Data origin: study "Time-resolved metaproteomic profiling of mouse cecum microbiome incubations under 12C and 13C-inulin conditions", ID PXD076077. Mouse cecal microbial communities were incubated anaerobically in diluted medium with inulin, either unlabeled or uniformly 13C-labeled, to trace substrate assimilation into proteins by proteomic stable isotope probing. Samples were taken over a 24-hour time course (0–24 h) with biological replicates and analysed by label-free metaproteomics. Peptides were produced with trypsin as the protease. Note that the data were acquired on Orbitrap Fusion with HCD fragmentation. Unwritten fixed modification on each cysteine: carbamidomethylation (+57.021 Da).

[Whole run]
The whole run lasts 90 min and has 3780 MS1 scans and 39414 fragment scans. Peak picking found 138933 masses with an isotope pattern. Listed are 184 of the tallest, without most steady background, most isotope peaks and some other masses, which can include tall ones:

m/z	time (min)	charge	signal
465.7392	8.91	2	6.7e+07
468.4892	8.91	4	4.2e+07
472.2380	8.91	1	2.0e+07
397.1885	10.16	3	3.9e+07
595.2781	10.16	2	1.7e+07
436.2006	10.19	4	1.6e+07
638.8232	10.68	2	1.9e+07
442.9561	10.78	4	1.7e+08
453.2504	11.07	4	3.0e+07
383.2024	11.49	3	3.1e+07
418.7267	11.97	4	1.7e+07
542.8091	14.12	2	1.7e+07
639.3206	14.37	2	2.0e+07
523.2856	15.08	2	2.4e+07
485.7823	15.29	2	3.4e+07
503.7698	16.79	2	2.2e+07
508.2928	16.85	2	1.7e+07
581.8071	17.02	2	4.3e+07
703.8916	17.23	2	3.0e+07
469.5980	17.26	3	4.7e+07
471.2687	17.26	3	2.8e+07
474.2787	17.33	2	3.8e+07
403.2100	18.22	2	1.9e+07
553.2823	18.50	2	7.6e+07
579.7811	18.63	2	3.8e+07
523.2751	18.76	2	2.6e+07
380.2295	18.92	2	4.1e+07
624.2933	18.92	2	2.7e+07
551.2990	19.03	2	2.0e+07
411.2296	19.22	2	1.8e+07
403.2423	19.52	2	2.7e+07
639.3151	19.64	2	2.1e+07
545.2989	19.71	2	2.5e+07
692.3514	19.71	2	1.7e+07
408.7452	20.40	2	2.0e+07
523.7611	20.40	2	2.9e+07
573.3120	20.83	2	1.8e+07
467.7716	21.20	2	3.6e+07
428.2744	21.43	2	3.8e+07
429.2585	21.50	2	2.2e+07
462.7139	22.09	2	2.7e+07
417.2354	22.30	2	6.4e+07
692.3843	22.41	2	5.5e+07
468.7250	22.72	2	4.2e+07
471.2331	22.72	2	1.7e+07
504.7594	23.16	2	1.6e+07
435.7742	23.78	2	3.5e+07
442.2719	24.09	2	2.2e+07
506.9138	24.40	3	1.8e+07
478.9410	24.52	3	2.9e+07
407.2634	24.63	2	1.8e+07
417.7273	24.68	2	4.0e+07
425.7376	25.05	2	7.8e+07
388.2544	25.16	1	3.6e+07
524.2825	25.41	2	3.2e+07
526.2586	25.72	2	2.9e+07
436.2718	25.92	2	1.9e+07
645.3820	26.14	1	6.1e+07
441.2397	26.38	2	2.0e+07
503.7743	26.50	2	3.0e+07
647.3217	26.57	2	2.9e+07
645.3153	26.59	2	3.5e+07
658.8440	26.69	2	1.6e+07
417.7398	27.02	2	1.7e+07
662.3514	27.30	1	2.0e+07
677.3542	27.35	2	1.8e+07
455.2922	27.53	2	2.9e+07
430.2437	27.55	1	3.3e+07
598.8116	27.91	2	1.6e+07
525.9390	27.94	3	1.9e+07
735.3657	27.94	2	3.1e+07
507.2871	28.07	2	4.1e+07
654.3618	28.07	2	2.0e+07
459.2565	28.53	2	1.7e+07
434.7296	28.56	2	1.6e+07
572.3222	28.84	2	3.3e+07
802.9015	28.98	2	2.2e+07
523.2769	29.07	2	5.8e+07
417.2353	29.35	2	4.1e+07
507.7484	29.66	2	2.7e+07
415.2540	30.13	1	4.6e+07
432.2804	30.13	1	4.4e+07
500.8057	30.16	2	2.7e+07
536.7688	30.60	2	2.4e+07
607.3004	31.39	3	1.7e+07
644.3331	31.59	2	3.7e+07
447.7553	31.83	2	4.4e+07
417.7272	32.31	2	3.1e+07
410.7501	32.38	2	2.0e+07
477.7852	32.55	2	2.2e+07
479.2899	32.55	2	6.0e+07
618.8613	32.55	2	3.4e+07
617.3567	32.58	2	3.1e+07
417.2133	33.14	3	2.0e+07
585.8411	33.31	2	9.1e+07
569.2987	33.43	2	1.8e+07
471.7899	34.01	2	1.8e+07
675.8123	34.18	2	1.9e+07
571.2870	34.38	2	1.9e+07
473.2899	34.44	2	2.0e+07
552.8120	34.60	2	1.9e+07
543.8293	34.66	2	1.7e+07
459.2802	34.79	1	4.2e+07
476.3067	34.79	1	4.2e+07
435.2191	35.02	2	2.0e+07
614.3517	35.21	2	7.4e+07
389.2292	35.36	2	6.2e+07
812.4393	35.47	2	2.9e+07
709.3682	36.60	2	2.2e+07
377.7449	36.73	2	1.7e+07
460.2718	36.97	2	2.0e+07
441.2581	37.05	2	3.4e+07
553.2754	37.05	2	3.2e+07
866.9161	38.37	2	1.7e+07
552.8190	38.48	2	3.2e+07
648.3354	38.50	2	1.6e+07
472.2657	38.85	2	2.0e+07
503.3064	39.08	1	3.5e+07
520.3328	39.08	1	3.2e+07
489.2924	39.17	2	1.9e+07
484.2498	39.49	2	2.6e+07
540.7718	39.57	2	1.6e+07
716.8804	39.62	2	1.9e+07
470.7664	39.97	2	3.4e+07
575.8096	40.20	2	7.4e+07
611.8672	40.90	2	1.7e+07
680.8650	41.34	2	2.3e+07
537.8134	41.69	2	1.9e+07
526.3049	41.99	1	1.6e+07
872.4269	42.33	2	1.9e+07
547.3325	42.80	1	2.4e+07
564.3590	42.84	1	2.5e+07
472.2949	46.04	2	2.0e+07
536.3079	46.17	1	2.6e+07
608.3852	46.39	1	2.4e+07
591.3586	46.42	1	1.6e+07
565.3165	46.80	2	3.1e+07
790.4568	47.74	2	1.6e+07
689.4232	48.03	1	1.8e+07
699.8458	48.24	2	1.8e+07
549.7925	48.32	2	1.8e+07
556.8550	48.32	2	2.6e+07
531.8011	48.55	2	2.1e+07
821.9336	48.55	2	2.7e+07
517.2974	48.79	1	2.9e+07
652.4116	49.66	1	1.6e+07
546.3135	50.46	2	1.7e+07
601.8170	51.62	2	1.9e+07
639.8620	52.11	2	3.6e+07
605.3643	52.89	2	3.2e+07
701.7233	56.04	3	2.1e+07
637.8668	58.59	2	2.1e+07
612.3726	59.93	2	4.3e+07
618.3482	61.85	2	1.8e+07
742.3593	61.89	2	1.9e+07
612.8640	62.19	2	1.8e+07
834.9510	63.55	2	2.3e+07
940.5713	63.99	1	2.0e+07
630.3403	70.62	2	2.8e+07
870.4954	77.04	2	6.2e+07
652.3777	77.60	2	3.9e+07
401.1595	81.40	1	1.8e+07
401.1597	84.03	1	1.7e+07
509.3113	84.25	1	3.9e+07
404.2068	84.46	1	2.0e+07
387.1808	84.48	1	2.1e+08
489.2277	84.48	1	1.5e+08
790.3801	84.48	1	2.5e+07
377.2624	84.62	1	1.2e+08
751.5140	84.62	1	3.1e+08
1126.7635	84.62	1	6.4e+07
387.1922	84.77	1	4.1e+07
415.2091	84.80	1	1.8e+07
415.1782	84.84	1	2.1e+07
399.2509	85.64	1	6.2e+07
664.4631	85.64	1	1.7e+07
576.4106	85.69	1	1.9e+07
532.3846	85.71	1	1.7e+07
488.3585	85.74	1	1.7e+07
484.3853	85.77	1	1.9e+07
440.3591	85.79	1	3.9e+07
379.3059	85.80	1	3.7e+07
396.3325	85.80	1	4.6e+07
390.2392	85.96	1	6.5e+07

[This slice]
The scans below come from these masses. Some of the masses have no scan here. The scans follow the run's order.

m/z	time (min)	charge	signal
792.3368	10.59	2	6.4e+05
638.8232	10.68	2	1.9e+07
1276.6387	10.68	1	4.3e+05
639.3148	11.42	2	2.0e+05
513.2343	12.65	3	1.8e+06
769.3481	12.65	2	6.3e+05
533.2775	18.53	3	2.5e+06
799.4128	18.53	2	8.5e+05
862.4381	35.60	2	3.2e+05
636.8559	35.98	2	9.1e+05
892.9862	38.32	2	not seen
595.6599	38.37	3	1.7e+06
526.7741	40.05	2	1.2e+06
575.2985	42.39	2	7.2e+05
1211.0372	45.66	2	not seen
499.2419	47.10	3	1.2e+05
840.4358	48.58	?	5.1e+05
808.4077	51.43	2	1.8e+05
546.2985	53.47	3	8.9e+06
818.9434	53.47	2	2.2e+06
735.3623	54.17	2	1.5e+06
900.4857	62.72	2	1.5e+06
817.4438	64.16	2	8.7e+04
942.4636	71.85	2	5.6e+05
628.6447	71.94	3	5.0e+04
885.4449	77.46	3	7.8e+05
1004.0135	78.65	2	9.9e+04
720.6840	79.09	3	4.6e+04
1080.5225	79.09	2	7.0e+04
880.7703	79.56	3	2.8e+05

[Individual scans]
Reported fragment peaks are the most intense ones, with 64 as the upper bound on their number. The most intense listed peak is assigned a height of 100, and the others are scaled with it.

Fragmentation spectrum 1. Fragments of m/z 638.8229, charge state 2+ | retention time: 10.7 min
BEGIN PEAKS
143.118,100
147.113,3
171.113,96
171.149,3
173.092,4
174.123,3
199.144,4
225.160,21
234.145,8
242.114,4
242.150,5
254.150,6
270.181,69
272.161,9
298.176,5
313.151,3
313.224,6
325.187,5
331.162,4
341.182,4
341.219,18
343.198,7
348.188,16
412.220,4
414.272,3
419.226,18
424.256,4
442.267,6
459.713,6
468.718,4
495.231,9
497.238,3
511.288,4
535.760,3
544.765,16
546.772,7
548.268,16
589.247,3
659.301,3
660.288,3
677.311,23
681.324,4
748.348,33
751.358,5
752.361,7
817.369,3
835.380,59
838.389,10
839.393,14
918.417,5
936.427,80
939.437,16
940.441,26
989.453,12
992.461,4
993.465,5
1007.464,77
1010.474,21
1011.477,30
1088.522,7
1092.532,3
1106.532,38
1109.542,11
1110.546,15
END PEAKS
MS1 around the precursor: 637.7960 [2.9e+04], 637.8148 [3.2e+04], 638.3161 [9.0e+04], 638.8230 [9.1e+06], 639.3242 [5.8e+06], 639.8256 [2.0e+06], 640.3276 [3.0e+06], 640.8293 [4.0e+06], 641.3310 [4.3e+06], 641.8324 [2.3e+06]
Fragment assignments: y1 (147.113); y2 (234.145); y3 (348.188); y4 (419.226); y5 (548.268); y6 (677.311); y7 (748.348); y8 (835.380); y9 (936.427); y9^2 (468.718); y10 (1007.464); y11 (1106.532); b2 (171.113); b3 (270.181); b4 (341.219); b5 (442.267); y3-NH3 (331.162); y6-H2O (659.301); y6-NH3 (660.288); y8-H2O (817.369); y9-H2O (918.417); y9-H2O^2 (459.713); y10-H2O (989.453); y10-H2O^2 (495.231); y11-H2O (1088.522); y11-H2O^2 (544.765); b5-H2O (424.256); b6-H2O (511.288); a2 (143.118); a4 (313.224); a5 (414.272); int VV-CO (171.149); int AT (173.092); int VV (199.144); int VAT-H2O (254.150); int VAT (272.161)
Shortlist:
1. AVVATSAEEANSK: 0.99

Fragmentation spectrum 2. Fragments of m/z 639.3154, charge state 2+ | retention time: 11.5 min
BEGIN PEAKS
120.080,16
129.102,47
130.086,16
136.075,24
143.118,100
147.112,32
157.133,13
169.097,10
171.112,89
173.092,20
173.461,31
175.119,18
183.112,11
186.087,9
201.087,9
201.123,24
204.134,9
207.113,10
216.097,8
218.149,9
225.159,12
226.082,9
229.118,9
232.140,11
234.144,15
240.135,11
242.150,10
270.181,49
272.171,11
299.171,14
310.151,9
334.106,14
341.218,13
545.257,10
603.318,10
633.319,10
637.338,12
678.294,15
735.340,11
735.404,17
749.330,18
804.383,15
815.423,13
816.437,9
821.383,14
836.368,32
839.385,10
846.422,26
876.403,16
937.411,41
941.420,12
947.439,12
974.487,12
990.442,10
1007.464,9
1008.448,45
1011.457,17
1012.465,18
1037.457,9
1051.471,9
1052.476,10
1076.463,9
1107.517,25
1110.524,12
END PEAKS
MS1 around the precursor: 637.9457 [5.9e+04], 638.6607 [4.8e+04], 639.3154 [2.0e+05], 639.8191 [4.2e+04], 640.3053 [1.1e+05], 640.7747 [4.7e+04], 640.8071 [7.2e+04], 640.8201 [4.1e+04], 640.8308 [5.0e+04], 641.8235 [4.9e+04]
Compared with scan 1, the neutral mass is about 0.98 Da heavier. Shared peaks include scan 1's b2, b3, b4, y1 and y2. Shifted by that mass: scan 1's y6 to 678.294, y7 to 749.330, y8 to 836.368, y9 to 937.411, y10 to 1008.448.
Fragment assignments: y1 (147.112); y2 (234.144); y6 (678.294); y7 (749.330); y8 (836.368); y9 (937.411); y10 (1008.448); y11 (1107.517); b2 (171.112); b3 (270.181); b4 (341.218); y1-H2O (129.102); y1-NH3 (130.086); y10-H2O (990.442); y11-H2O^2 (545.257); a2 (143.118); int AT (173.092); int AE (201.087)
Shortlist:
1. AVVATSAEEAN(deam)SK: 0.95

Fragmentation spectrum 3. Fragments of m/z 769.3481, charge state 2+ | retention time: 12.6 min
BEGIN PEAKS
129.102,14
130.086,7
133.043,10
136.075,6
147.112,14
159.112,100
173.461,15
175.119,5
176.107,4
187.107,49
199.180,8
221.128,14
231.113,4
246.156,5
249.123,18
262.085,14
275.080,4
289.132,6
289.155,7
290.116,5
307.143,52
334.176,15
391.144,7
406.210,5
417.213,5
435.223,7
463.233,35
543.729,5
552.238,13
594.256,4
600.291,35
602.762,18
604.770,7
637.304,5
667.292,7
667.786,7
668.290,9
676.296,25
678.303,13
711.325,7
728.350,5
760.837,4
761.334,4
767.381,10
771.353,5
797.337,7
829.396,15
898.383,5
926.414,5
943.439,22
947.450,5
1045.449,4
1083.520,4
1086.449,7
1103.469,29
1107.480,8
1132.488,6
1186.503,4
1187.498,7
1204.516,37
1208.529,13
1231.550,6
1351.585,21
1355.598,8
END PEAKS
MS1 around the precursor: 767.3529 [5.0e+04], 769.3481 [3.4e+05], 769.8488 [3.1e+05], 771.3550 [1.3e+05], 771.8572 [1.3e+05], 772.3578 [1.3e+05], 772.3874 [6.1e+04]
Fragment assignments: y1 (147.112); y2 (307.143); y3 (406.210); y4 (463.233); y5 (600.291); y6 (728.350); y7 (829.396); y8 (943.439); y9 (1103.469); y9^2 (552.238); y10 (1204.516); y10^2 (602.762); y11 (1351.585); y11^2 (676.296); b2 (187.107); b3 (334.176); b4 (435.223); b10 (1132.488); b11 (1231.550); y1-H2O (129.102); y1-NH3 (130.086); y2-H2O (289.132); y2-NH3 (290.116); y6-NH3 (711.325); y8-NH3 (926.414); y9-NH3 (1086.449); y9-NH3^2 (543.729); y10-H2O (1186.503); y10-NH3 (1187.498); y11-H2O^2 (667.292); y11-NH3^2 (667.786); b4-H2O (417.213); a2 (159.112); precursor-NH3^2 (760.837); int FT-CO (221.128); int FT-H2O (231.113); int FT (249.123); int TC (262.085); int CN (275.080); Imm-C(cam) (133.043); y11-NH3^2 iso1 (668.290); precursor-NH3^2 iso1 (761.334)
Shortlist:
1. SVFTCNTQHGVCK: 0.99

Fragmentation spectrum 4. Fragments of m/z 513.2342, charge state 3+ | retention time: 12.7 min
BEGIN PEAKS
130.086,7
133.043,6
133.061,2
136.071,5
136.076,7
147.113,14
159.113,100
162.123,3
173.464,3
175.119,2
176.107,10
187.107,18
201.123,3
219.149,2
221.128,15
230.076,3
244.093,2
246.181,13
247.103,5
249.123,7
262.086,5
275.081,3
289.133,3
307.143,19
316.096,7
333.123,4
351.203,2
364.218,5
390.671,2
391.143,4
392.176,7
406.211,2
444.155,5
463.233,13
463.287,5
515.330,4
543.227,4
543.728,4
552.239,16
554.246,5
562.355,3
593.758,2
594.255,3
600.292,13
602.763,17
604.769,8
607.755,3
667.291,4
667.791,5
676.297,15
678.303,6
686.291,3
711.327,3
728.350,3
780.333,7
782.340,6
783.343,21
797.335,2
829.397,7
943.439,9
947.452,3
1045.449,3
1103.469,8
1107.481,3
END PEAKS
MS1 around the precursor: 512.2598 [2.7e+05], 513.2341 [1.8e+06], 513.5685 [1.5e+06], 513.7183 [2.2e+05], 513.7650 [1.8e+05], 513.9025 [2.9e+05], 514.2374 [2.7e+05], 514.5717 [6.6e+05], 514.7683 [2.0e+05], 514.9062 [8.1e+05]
The same neutral mass as scan 3, at another charge and at about the same time. Shared peaks include scan 3's y5, y6, y7, y8, y9, y9^2, y10^2 and y11^2.
Fragment assignments: y1 (147.113); y2 (307.143); y3 (406.211); y4 (463.233); y5 (600.292); y6 (728.350); y7 (829.397); y8 (943.439); y9 (1103.469); y9^2 (552.239); y10^2 (602.763); y11^2 (676.297); b2 (187.107); y1-NH3 (130.086); y2-H2O (289.133); y6-NH3 (711.327); y9-NH3^2 (543.728); y10-H2O^2 (593.758); y10-NH3^2 (594.255); y11-H2O^2 (667.291); a2 (159.113); int FT-CO (221.128); int FT (249.123); int TC (262.086); int CN (275.081); Imm-C(cam) (133.043); y11-H2O^2 iso1 (667.791)
Shortlist:
1. SVFTCNTQHGVCK: 0.99

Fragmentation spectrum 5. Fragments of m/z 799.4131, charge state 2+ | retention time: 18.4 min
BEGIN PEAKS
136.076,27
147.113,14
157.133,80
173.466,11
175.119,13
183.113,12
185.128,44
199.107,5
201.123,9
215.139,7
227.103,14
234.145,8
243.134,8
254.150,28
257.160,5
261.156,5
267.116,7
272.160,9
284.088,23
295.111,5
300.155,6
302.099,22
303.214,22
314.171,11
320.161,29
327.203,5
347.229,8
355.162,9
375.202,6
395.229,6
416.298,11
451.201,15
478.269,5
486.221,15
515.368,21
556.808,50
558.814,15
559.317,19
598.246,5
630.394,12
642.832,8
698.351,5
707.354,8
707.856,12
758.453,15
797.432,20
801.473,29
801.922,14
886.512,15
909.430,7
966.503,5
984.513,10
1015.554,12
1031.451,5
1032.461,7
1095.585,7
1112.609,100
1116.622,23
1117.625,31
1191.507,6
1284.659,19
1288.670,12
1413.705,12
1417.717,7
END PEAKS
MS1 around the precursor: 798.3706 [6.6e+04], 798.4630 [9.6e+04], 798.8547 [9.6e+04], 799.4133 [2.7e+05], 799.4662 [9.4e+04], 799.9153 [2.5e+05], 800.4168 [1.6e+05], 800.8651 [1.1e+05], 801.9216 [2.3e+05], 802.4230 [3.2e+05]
Fragment assignments: y1 (147.113); y2 (303.214); y3 (416.298); y4 (515.368); y5 (630.394); y6 (758.453); y7 (886.512); y8 (1015.554); y9 (1112.609); y9^2 (556.808); y11 (1284.659); y11^2 (642.832); y12 (1413.705); y12^2 (707.354); b2 (185.128); b3 (314.171); b5 (486.221); y9-NH3 (1095.585); y12-H2O^2 (698.351); a2 (157.133); int PE-CO (199.107); int LE-CO (215.139); int PE (227.103); int LE (243.134); int EGD-H2O (284.088); int LEG (300.155); int EGD (302.099); int PEQ (355.162); int PEQQD (598.246); y12^2 iso1 (707.856)
Shortlist:
1. ALEGDPEQQDVIRK: 0.99

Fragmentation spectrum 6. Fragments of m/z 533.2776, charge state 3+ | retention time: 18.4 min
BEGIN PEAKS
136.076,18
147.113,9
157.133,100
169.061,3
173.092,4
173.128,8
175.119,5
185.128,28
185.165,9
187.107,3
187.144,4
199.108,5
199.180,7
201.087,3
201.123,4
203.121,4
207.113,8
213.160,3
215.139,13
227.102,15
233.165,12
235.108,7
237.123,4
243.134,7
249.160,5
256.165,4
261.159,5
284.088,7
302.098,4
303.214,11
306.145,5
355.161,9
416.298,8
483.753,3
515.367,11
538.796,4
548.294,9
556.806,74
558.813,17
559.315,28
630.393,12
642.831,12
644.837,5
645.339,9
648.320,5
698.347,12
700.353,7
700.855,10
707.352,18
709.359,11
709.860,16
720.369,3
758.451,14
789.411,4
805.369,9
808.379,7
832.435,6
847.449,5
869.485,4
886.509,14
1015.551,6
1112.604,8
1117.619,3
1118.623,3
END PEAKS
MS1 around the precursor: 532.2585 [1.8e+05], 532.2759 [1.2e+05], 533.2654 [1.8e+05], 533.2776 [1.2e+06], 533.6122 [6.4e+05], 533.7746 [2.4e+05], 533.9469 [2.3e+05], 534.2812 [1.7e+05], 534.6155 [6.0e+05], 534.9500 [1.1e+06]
The same neutral mass as scan 5, at another charge and at about the same time. Shared peaks include that scan's y5, y6, y7, y8, y9, y9^2, y11^2 and y12^2.
Fragment assignments: y1 (147.113); y2 (303.214); y3 (416.298); y4 (515.367); y5 (630.393); y6 (758.451); y7 (886.509); y8 (1015.551); y9 (1112.604); y9^2 (556.806); y11^2 (642.831); y12^2 (707.352); b2 (185.128); y7-NH3 (869.485); y9-NH3^2 (548.294); y12-H2O^2 (698.347); a2 (157.133); int VI-CO (185.165); int PE-CO (199.108); int VI (213.160); int LE-CO (215.139); int PE (227.102); int LE (243.134); int EGD-H2O (284.088); int EGD (302.098); int PEQ (355.161)
Shortlist:
1. ALEGDPEQQDVIRK: 0.99

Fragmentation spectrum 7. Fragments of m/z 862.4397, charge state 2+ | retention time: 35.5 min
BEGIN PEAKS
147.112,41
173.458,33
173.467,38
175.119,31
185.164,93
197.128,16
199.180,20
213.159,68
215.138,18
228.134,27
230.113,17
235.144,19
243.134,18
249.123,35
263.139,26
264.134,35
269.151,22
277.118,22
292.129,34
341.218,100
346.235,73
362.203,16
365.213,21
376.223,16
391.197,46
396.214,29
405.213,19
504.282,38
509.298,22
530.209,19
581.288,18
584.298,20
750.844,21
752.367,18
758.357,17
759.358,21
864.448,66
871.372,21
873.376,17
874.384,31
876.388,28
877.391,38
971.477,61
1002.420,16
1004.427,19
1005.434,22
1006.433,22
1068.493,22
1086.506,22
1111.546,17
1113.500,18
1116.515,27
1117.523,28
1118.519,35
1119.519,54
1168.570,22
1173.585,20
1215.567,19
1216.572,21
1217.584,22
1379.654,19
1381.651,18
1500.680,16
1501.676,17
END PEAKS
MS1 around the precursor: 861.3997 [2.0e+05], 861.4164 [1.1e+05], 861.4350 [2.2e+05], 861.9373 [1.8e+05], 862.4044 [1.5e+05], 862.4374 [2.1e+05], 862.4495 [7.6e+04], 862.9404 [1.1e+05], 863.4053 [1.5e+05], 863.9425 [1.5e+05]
Fragment assignments: y1 (147.112); y10 (1217.584); b2 (228.134); b3 (391.197); b4 (504.282); b7 (877.391); b8 (1006.433); b9 (1119.519)
Shortlist:
1. NIYLEDEEIVNEIK picked at isotope +3: 0.98

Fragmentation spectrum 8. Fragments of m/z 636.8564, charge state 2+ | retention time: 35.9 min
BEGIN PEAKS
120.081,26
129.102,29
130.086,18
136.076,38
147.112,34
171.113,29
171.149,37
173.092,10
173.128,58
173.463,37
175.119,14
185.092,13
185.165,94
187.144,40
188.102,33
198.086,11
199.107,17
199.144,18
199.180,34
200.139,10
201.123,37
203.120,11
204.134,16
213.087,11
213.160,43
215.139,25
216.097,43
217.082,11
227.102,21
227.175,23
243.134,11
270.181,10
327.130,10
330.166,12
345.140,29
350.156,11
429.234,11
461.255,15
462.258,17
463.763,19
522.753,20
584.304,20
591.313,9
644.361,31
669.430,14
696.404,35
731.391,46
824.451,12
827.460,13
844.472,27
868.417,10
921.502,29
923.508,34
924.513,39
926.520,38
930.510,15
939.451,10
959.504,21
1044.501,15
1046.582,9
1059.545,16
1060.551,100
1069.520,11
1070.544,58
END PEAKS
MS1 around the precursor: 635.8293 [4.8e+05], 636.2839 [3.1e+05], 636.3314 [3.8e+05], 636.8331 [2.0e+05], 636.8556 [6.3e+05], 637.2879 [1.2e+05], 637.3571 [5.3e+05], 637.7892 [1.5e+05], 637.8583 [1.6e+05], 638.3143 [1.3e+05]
Fragment assignments: y1 (147.112); y6 (644.361); y7 (731.391); y8 (844.472); y9 (959.504); y10 (1060.551); b2 (213.160); b4 (429.234); y1-H2O (129.102); y1-NH3 (130.086); a2 (185.165); int TDI (330.166)
Shortlist:
1. IVTDISPETGLK: 0.99

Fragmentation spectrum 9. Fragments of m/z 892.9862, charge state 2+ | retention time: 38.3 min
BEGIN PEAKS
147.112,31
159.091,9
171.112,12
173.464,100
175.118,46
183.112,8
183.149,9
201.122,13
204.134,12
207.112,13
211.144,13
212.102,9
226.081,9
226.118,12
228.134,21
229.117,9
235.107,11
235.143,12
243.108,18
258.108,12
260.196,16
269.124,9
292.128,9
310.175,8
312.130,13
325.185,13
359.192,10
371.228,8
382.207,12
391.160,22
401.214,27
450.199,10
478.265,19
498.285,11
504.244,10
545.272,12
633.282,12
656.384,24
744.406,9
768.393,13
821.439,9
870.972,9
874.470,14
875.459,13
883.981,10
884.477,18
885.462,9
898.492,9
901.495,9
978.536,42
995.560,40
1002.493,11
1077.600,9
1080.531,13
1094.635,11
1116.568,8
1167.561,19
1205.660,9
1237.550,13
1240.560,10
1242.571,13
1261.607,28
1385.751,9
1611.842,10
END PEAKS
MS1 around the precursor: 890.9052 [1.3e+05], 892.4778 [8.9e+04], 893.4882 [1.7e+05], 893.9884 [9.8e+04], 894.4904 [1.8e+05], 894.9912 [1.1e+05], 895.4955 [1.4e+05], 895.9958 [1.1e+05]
Fragment assignments: y1 (175.118); y3 (401.214); y5 (656.384); y8 (995.560); y8^2 (498.285); y9 (1094.635); y11 (1385.751); b2 (171.112); b3 (228.134); y6-NH3 (768.393); y8-NH3 (978.536); y9-NH3 (1077.600); y10-NH3 (1205.660); b5-H2O (382.207); b6-H2O (545.272); precursor-H2O^2 (883.981); precursor-NH3^2 (884.477); int QVP (325.185)
Shortlist:
1. IGGATYQVPIEVRPER: 0.99

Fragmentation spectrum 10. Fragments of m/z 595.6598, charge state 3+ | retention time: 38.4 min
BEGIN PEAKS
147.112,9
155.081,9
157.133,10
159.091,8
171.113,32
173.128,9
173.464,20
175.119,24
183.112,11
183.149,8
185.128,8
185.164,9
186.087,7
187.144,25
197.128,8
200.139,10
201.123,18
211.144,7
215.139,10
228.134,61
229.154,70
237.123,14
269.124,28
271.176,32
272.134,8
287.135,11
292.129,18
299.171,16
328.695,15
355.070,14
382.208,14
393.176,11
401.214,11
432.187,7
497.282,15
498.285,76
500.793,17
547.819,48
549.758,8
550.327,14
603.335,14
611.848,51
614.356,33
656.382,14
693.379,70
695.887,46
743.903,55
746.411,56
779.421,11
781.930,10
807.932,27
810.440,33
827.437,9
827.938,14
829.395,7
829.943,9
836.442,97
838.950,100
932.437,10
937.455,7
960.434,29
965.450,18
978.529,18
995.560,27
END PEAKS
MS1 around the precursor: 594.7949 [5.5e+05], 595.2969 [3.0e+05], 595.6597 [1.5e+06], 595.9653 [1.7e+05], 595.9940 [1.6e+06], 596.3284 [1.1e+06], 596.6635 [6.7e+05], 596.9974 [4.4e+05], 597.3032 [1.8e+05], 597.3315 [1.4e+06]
Same neutral mass as scan 9, in a different charge state and at about the same time. Recurring here: scan 9's b2, b3, y1, y3, y5, y8 and y8^2.
Fragment assignments: y1 (175.119); y3 (401.214); y5 (656.382); y5^2 (328.695); y8 (995.560); y8^2 (498.285); y9^2 (547.819); y10^2 (611.848); y11^2 (693.379); y12^2 (743.903); y13^2 (779.421); y14^2 (807.932); y15^2 (836.442); b2 (171.113); b3 (228.134); b4 (299.171); y2-NH3 (287.135); y8-NH3 (978.529); y10-NH3^2 (603.335); y15-H2O^2 (827.437); b5-H2O (382.208); a3 (200.139); a4 (271.176); int PI-CO (183.149); int GGA (186.087); int VP (197.128); int PI (211.144); int YQ (292.129); int TYQ (393.176); y15-H2O^2 iso1 (827.938)
Shortlist:
1. IGGATYQVPIEVRPER: 0.99

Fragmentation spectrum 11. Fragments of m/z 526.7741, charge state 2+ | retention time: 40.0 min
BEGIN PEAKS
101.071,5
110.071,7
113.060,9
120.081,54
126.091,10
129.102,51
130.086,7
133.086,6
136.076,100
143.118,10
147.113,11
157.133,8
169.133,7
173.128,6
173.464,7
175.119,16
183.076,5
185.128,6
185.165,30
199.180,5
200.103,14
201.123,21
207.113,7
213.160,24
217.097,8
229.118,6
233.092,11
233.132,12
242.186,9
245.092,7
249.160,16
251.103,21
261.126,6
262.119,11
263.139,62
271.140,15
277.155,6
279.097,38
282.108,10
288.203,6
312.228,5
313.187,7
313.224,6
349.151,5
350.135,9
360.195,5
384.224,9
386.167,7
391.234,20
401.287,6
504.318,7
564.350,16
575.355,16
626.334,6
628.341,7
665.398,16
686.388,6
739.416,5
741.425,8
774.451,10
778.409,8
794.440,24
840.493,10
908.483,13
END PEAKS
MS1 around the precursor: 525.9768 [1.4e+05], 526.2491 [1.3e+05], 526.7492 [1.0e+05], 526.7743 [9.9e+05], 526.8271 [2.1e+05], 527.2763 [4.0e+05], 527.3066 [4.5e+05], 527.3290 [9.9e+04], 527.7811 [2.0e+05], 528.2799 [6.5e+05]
Fragment assignments: y2 (263.139); y3 (391.234); y4 (504.318); y5 (575.355); y7 (774.451); b2 (279.097); b3 (350.135); y6-NH3 (686.388); a2 (251.103); int AQA (271.140); int QAL (313.187); int ALK (313.224); int AQAL (384.224); int DAQA (386.167); Imm-Q (101.071); Imm-F (120.081); Imm-Y (136.076)
Shortlist:
1. YDAQALKPF: 0.99

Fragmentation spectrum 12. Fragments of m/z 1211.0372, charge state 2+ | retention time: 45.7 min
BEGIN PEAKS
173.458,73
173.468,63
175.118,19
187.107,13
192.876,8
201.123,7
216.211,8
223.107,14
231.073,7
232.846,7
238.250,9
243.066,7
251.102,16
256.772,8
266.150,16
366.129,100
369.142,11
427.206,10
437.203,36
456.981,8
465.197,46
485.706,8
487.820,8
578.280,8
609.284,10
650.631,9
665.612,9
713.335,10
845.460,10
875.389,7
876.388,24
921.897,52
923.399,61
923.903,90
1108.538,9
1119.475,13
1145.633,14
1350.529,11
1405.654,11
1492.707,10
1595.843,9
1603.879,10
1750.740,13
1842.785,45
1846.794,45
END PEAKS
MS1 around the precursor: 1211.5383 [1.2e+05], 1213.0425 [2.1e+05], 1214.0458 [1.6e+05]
Fragment assignments: y1 (175.118); y3 (427.206); y6 (713.335); y7 (876.388); y9 (1119.475); y16 (1842.785); y16^2 (921.897); b2 (251.102); b3 (366.129); b4 (465.197); b5 (578.280); a2 (223.107); a4 (437.203); int PPA (266.150); int PPAIDD (609.284)
Shortlist:
1. SYDVLPPAIDDDNEYSQAHDR picked at isotope +1: 0.90

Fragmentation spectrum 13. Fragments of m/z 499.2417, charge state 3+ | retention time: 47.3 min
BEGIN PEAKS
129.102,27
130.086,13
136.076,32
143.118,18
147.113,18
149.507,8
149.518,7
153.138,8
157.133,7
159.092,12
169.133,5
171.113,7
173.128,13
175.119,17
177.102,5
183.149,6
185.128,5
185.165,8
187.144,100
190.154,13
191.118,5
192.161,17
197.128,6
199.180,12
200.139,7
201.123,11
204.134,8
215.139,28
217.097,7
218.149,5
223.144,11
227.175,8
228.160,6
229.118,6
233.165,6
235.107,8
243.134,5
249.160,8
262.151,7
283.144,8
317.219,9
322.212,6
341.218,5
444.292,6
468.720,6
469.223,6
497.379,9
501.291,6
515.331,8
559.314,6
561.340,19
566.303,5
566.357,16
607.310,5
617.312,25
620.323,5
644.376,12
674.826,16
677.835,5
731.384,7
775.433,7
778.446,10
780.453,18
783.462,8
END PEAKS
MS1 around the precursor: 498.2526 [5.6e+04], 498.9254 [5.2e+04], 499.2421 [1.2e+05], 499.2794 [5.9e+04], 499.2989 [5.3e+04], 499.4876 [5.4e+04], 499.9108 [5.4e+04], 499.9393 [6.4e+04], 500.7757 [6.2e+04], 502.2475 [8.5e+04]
Fragment assignments: none made
Shortlist: unassigned

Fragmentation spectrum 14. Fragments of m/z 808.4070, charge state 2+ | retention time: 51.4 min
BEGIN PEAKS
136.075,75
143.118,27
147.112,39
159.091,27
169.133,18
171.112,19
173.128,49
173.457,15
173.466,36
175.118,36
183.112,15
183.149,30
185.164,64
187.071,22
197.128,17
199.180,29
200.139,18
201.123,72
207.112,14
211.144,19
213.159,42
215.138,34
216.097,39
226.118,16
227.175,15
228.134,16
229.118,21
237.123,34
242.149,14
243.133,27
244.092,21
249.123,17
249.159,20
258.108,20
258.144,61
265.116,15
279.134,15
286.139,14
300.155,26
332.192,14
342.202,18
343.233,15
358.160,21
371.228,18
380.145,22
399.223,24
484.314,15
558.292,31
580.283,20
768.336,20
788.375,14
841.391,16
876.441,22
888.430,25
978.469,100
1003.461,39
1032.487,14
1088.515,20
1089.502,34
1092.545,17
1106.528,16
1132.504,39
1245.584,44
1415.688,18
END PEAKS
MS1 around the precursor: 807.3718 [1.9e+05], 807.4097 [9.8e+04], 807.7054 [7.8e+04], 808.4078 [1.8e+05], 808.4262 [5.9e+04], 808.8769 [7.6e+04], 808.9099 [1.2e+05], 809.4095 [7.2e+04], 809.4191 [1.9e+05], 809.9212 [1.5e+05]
Fragment assignments: y1 (175.118); y9 (888.430); y10 (1003.461); y11 (1132.504); y12 (1245.584); y14 (1415.688); b2 (201.123); b3 (258.144); b4 (371.228); b5 (484.314); b2-H2O (183.112); a2 (173.128); a4 (343.233); int LEN(deam) (358.160); Imm-W (159.091)
Shortlist:
1. TVGILEN(deam)GSWGPTAGR: 0.99

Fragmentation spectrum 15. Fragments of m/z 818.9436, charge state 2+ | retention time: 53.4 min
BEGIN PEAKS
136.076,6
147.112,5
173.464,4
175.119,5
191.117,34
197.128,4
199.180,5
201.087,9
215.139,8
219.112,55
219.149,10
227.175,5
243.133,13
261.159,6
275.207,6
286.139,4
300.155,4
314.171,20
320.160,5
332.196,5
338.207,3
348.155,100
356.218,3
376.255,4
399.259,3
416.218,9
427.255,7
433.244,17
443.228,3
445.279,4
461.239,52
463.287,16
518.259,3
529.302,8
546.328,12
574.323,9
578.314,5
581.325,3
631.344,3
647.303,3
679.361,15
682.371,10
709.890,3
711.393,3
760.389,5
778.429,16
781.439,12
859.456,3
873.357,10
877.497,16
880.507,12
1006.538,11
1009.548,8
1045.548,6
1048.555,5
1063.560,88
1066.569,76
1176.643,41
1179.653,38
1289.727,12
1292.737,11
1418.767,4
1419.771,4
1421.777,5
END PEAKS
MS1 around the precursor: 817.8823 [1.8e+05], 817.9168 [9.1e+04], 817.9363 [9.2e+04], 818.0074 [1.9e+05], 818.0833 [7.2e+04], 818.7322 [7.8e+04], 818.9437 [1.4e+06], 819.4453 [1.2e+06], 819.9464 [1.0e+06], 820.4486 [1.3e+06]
Fragment assignments: y1 (147.112); y2 (275.207); y3 (376.255); y4 (463.287); y5 (578.314); y6 (679.361); y7 (778.429); y8 (877.497); y9 (1006.538); y10 (1063.560); y11 (1176.643); y12 (1289.727); y13 (1418.767); y13^2 (709.890); b2 (219.112); b3 (348.155); b4 (461.239); b5 (574.323); b6 (631.344); b7 (760.389); b8 (859.456); y4-H2O (445.279); y10-H2O (1045.548); b4-H2O (443.228); a2 (191.117); a3 (320.160); a4 (433.244); a5 (546.328); int LL-CO (199.180); int AE (201.087); int EL-CO (215.139); int LL (227.175); int EL (243.133); int GEV (286.139); int LGE (300.155); int AEL (314.171); int ELL-H2O (338.207); int ELL (356.218); int AELL (427.255); y13 iso1 (1419.771)
Shortlist:
1. FAELLGEVVTDSTKK: 0.99

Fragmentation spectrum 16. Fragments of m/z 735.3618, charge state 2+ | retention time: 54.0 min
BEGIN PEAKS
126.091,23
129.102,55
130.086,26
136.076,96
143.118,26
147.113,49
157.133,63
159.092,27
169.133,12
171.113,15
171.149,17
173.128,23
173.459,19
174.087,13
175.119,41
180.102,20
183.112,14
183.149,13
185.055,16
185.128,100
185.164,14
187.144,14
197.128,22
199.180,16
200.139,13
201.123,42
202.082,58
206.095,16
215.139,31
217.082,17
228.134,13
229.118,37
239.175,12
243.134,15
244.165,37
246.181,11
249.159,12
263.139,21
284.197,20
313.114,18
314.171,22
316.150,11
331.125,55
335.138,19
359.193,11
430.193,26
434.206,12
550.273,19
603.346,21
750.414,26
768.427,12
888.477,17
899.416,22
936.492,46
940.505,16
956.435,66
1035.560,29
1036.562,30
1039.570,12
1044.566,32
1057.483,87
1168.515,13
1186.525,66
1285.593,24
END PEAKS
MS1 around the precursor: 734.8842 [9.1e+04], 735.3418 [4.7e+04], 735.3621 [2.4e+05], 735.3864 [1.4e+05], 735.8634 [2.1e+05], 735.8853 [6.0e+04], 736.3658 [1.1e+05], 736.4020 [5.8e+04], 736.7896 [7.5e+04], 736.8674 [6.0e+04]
Fragment assignments: none made
Shortlist: unidentified

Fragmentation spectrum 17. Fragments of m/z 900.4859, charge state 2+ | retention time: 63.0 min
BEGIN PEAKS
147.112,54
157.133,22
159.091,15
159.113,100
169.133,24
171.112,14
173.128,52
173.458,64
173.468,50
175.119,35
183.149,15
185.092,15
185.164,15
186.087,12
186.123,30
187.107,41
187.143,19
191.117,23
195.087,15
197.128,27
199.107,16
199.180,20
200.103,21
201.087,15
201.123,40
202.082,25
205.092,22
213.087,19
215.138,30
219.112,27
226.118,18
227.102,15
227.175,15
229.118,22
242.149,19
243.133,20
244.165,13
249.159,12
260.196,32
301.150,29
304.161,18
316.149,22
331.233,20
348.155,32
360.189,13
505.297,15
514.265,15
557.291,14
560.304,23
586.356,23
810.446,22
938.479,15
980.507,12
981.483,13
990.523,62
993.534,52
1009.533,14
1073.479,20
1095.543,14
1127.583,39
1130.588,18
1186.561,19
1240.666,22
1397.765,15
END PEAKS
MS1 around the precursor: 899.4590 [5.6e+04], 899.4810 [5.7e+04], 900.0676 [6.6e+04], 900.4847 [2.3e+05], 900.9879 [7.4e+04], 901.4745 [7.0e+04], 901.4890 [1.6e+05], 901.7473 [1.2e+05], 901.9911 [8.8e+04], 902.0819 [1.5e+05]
Fragment assignments: y1 (147.112); y2 (260.196); y3 (331.233); y9 (990.523); y10 (1127.583); y11 (1240.666); b5 (557.291)
Shortlist:
1. NLDTLLHPQFDATALK picked at isotope +3: 0.60

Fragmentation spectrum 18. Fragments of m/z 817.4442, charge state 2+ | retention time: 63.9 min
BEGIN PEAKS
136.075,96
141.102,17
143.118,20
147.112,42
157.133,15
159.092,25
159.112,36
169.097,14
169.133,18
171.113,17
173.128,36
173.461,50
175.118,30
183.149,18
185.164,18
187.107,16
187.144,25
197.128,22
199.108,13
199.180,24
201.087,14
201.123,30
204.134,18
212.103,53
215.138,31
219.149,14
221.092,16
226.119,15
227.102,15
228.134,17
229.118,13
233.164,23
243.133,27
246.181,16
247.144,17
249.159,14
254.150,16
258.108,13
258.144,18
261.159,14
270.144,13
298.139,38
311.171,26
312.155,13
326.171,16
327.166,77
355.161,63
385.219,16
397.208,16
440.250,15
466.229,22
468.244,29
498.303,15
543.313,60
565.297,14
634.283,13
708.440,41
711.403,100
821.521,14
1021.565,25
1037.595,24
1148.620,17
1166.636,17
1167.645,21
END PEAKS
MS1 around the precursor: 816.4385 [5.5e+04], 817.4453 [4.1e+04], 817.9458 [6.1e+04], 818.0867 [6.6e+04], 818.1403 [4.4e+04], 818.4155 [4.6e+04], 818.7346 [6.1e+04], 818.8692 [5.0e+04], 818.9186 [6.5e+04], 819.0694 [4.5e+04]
Fragment assignments: y1 (147.112); y3 (385.219); y4 (498.303); y6 (708.440); y7 (821.521); y9 (1037.595); y10 (1166.636); b4 (355.161); b5 (468.244); y10-H2O (1148.620); a4 (327.166); a5 (440.250); y10 iso1 (1167.645)
Shortlist:
1. (pyro)-QSGVIETDLPILHTK: 0.99

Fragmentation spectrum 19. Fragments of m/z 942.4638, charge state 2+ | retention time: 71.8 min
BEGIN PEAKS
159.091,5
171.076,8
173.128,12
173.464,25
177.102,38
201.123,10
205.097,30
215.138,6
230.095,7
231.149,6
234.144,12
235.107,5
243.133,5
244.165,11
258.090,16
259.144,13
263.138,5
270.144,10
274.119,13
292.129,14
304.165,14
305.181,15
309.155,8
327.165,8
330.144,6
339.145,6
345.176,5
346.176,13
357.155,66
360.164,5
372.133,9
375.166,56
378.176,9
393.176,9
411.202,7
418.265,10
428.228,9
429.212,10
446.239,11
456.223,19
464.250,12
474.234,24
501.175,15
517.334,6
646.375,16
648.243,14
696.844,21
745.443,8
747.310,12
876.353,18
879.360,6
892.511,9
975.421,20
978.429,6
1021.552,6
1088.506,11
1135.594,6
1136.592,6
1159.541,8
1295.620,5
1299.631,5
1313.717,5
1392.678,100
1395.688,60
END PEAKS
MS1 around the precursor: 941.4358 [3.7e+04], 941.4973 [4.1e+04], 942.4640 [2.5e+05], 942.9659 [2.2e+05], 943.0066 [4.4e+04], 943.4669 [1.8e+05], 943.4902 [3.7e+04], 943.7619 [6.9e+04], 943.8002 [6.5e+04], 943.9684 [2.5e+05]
Fragment assignments: y2 (234.144); y3 (305.181); y4 (418.265); y5 (517.334); y6 (646.375); y7 (745.443); y8 (892.511); y9 (1021.552); y10 (1135.594); y11 (1295.620); y12 (1392.678); y12^2 (696.844); b2 (205.097); b3 (292.129); b4 (393.176); b3-H2O (274.119); b4-H2O (375.166); b5-H2O (474.234); a2 (177.102); int TV-CO (173.128); int TV (201.123); int PC-CO (230.095); int FS (235.107); int PC (258.090); int VPC (357.155); int PCN (372.133); int PCNE (501.175); int PCNEF (648.243); int PCNEFV (747.310); y10 iso1 (1136.592)
Shortlist:
1. GFSTVPCNEFVEVLASK: 0.99

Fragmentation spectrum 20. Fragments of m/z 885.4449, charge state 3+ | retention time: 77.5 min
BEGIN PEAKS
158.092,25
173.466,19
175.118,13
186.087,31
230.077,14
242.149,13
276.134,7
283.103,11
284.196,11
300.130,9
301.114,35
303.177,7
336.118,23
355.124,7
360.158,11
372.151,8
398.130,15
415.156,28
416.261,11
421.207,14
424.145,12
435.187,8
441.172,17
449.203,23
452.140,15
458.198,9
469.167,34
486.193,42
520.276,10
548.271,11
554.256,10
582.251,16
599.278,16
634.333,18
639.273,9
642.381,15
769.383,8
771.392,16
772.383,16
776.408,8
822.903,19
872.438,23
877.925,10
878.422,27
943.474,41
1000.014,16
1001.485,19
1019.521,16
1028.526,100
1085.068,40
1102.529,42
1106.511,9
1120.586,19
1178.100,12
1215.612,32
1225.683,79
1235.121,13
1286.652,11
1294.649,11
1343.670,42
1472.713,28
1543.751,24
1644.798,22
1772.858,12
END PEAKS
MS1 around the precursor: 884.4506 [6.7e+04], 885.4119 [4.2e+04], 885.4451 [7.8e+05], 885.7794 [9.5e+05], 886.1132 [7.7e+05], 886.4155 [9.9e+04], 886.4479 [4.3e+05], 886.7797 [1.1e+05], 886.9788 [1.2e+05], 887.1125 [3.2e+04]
Fragment assignments: none made
Shortlist: unassigned

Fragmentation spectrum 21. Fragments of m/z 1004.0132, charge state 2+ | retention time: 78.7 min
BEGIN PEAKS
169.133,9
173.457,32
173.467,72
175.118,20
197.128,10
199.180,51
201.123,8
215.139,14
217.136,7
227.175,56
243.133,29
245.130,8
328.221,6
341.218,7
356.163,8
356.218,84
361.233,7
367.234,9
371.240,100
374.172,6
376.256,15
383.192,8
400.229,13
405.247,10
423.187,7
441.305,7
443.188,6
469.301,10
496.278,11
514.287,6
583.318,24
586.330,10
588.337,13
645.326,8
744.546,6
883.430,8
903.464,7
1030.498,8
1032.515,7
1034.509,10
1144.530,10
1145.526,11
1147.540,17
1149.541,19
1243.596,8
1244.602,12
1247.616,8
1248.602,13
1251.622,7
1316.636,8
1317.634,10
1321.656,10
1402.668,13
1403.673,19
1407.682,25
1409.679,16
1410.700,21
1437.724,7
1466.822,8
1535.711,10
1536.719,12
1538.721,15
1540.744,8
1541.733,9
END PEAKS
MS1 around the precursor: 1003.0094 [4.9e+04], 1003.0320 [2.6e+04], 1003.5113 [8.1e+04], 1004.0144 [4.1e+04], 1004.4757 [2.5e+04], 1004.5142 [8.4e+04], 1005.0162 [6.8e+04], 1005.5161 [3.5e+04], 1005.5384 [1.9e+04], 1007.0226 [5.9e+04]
Fragment assignments: y1 (175.118); y3 (400.229); b2 (227.175); b3 (356.218); b4 (469.301); y11-NH3 (1243.596); a2 (199.180); a3 (328.221); a4 (441.305); y11-NH3 iso1 (1244.602)
Shortlist:
1. ILELM(ox)EAVDSYIPDPQR picked at isotope +2: 0.35

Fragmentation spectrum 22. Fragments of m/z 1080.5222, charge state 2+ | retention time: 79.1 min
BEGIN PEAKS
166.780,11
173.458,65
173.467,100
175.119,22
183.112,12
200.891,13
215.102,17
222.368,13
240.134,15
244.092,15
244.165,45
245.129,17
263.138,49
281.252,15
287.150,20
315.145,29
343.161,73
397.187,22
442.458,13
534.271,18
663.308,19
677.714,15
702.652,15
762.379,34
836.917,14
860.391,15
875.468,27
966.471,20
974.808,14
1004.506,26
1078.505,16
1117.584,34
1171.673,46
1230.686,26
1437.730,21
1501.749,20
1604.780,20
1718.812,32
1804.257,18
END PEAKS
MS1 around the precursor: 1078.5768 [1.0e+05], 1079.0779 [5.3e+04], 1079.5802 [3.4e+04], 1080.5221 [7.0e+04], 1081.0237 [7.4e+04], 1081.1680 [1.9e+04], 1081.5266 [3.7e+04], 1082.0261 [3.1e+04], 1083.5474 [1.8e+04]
Fragment assignments: y1 (175.119); y4 (534.271); y5 (663.308); y6 (762.379); y7 (875.468); y8 (1004.506); y9 (1117.584); y10 (1230.686); y14 (1718.812); b2 (215.102); b3 (343.161)
Shortlist:
1. VDQVDDEELLELVEMEVR: 0.99

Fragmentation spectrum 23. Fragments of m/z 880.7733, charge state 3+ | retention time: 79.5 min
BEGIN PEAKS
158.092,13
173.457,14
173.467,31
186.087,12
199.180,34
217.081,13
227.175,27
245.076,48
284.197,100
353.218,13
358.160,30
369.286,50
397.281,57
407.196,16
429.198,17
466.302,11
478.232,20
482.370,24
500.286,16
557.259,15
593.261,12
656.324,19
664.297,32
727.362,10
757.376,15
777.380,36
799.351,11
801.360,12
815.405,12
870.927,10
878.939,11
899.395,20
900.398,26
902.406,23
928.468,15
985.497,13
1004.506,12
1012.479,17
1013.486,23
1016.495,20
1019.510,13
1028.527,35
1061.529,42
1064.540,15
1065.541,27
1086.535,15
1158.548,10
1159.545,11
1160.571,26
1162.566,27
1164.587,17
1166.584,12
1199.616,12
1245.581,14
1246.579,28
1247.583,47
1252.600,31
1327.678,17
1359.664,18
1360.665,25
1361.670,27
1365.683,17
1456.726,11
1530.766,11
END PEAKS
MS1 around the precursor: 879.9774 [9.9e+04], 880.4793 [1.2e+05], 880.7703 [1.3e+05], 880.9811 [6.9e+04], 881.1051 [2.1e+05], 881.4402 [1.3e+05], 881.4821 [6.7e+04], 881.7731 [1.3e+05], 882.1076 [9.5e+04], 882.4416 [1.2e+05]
Fragment assignments: y6 (757.376); y8 (985.497); y9 (1086.535); y10 (1199.616); y12 (1327.678); y13 (1456.726); y16^2 (878.939); y17^2 (928.468); y19^2 (1028.527); b2 (186.087); y19-H2O^2 (1019.510); y22-NH3^2 (1162.566); b12-H2O (1166.584); a2 (158.092)
Shortlist:
1. NANDGISLVQTAEGALTEVHSMLNR: 0.90

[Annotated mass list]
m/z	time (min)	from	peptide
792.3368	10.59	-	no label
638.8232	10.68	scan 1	AVVATSAEEANSK
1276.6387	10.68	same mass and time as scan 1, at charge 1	AVVATSAEEANSK
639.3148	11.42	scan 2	AVVATSAEEAN(deam)SK
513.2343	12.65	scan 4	SVFTCNTQHGVCK
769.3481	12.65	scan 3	SVFTCNTQHGVCK
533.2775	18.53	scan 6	ALEGDPEQQDVIRK
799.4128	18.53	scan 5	ALEGDPEQQDVIRK
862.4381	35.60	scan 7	NIYLEDEEIVNEIK picked at isotope +3
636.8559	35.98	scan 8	IVTDISPETGLK
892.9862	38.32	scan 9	IGGATYQVPIEVRPER
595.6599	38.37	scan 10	IGGATYQVPIEVRPER
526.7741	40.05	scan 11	YDAQALKPF
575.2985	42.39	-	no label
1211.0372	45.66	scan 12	SYDVLPPAIDDDNEYSQAHDR picked at isotope +1
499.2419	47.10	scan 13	no label
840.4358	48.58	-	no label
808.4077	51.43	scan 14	TVGILEN(deam)GSWGPTAGR
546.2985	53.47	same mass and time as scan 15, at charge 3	FAELLGEVVTDSTKK
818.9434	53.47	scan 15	FAELLGEVVTDSTKK
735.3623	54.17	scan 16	no label
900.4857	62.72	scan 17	NLDTLLHPQFDATALK picked at isotope +3 (uncertain)
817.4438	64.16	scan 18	(pyro)-QSGVIETDLPILHTK
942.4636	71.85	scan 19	GFSTVPCNEFVEVLASK
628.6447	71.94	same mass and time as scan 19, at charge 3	GFSTVPCNEFVEVLASK
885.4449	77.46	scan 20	no label
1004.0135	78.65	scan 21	ILELM(ox)EAVDSYIPDPQR picked at isotope +2 (only a guess)
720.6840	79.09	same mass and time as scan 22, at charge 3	VDQVDDEELLELVEMEVR
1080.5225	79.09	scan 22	VDQVDDEELLELVEMEVR
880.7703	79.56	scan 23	NANDGISLVQTAEGALTEVHSMLNR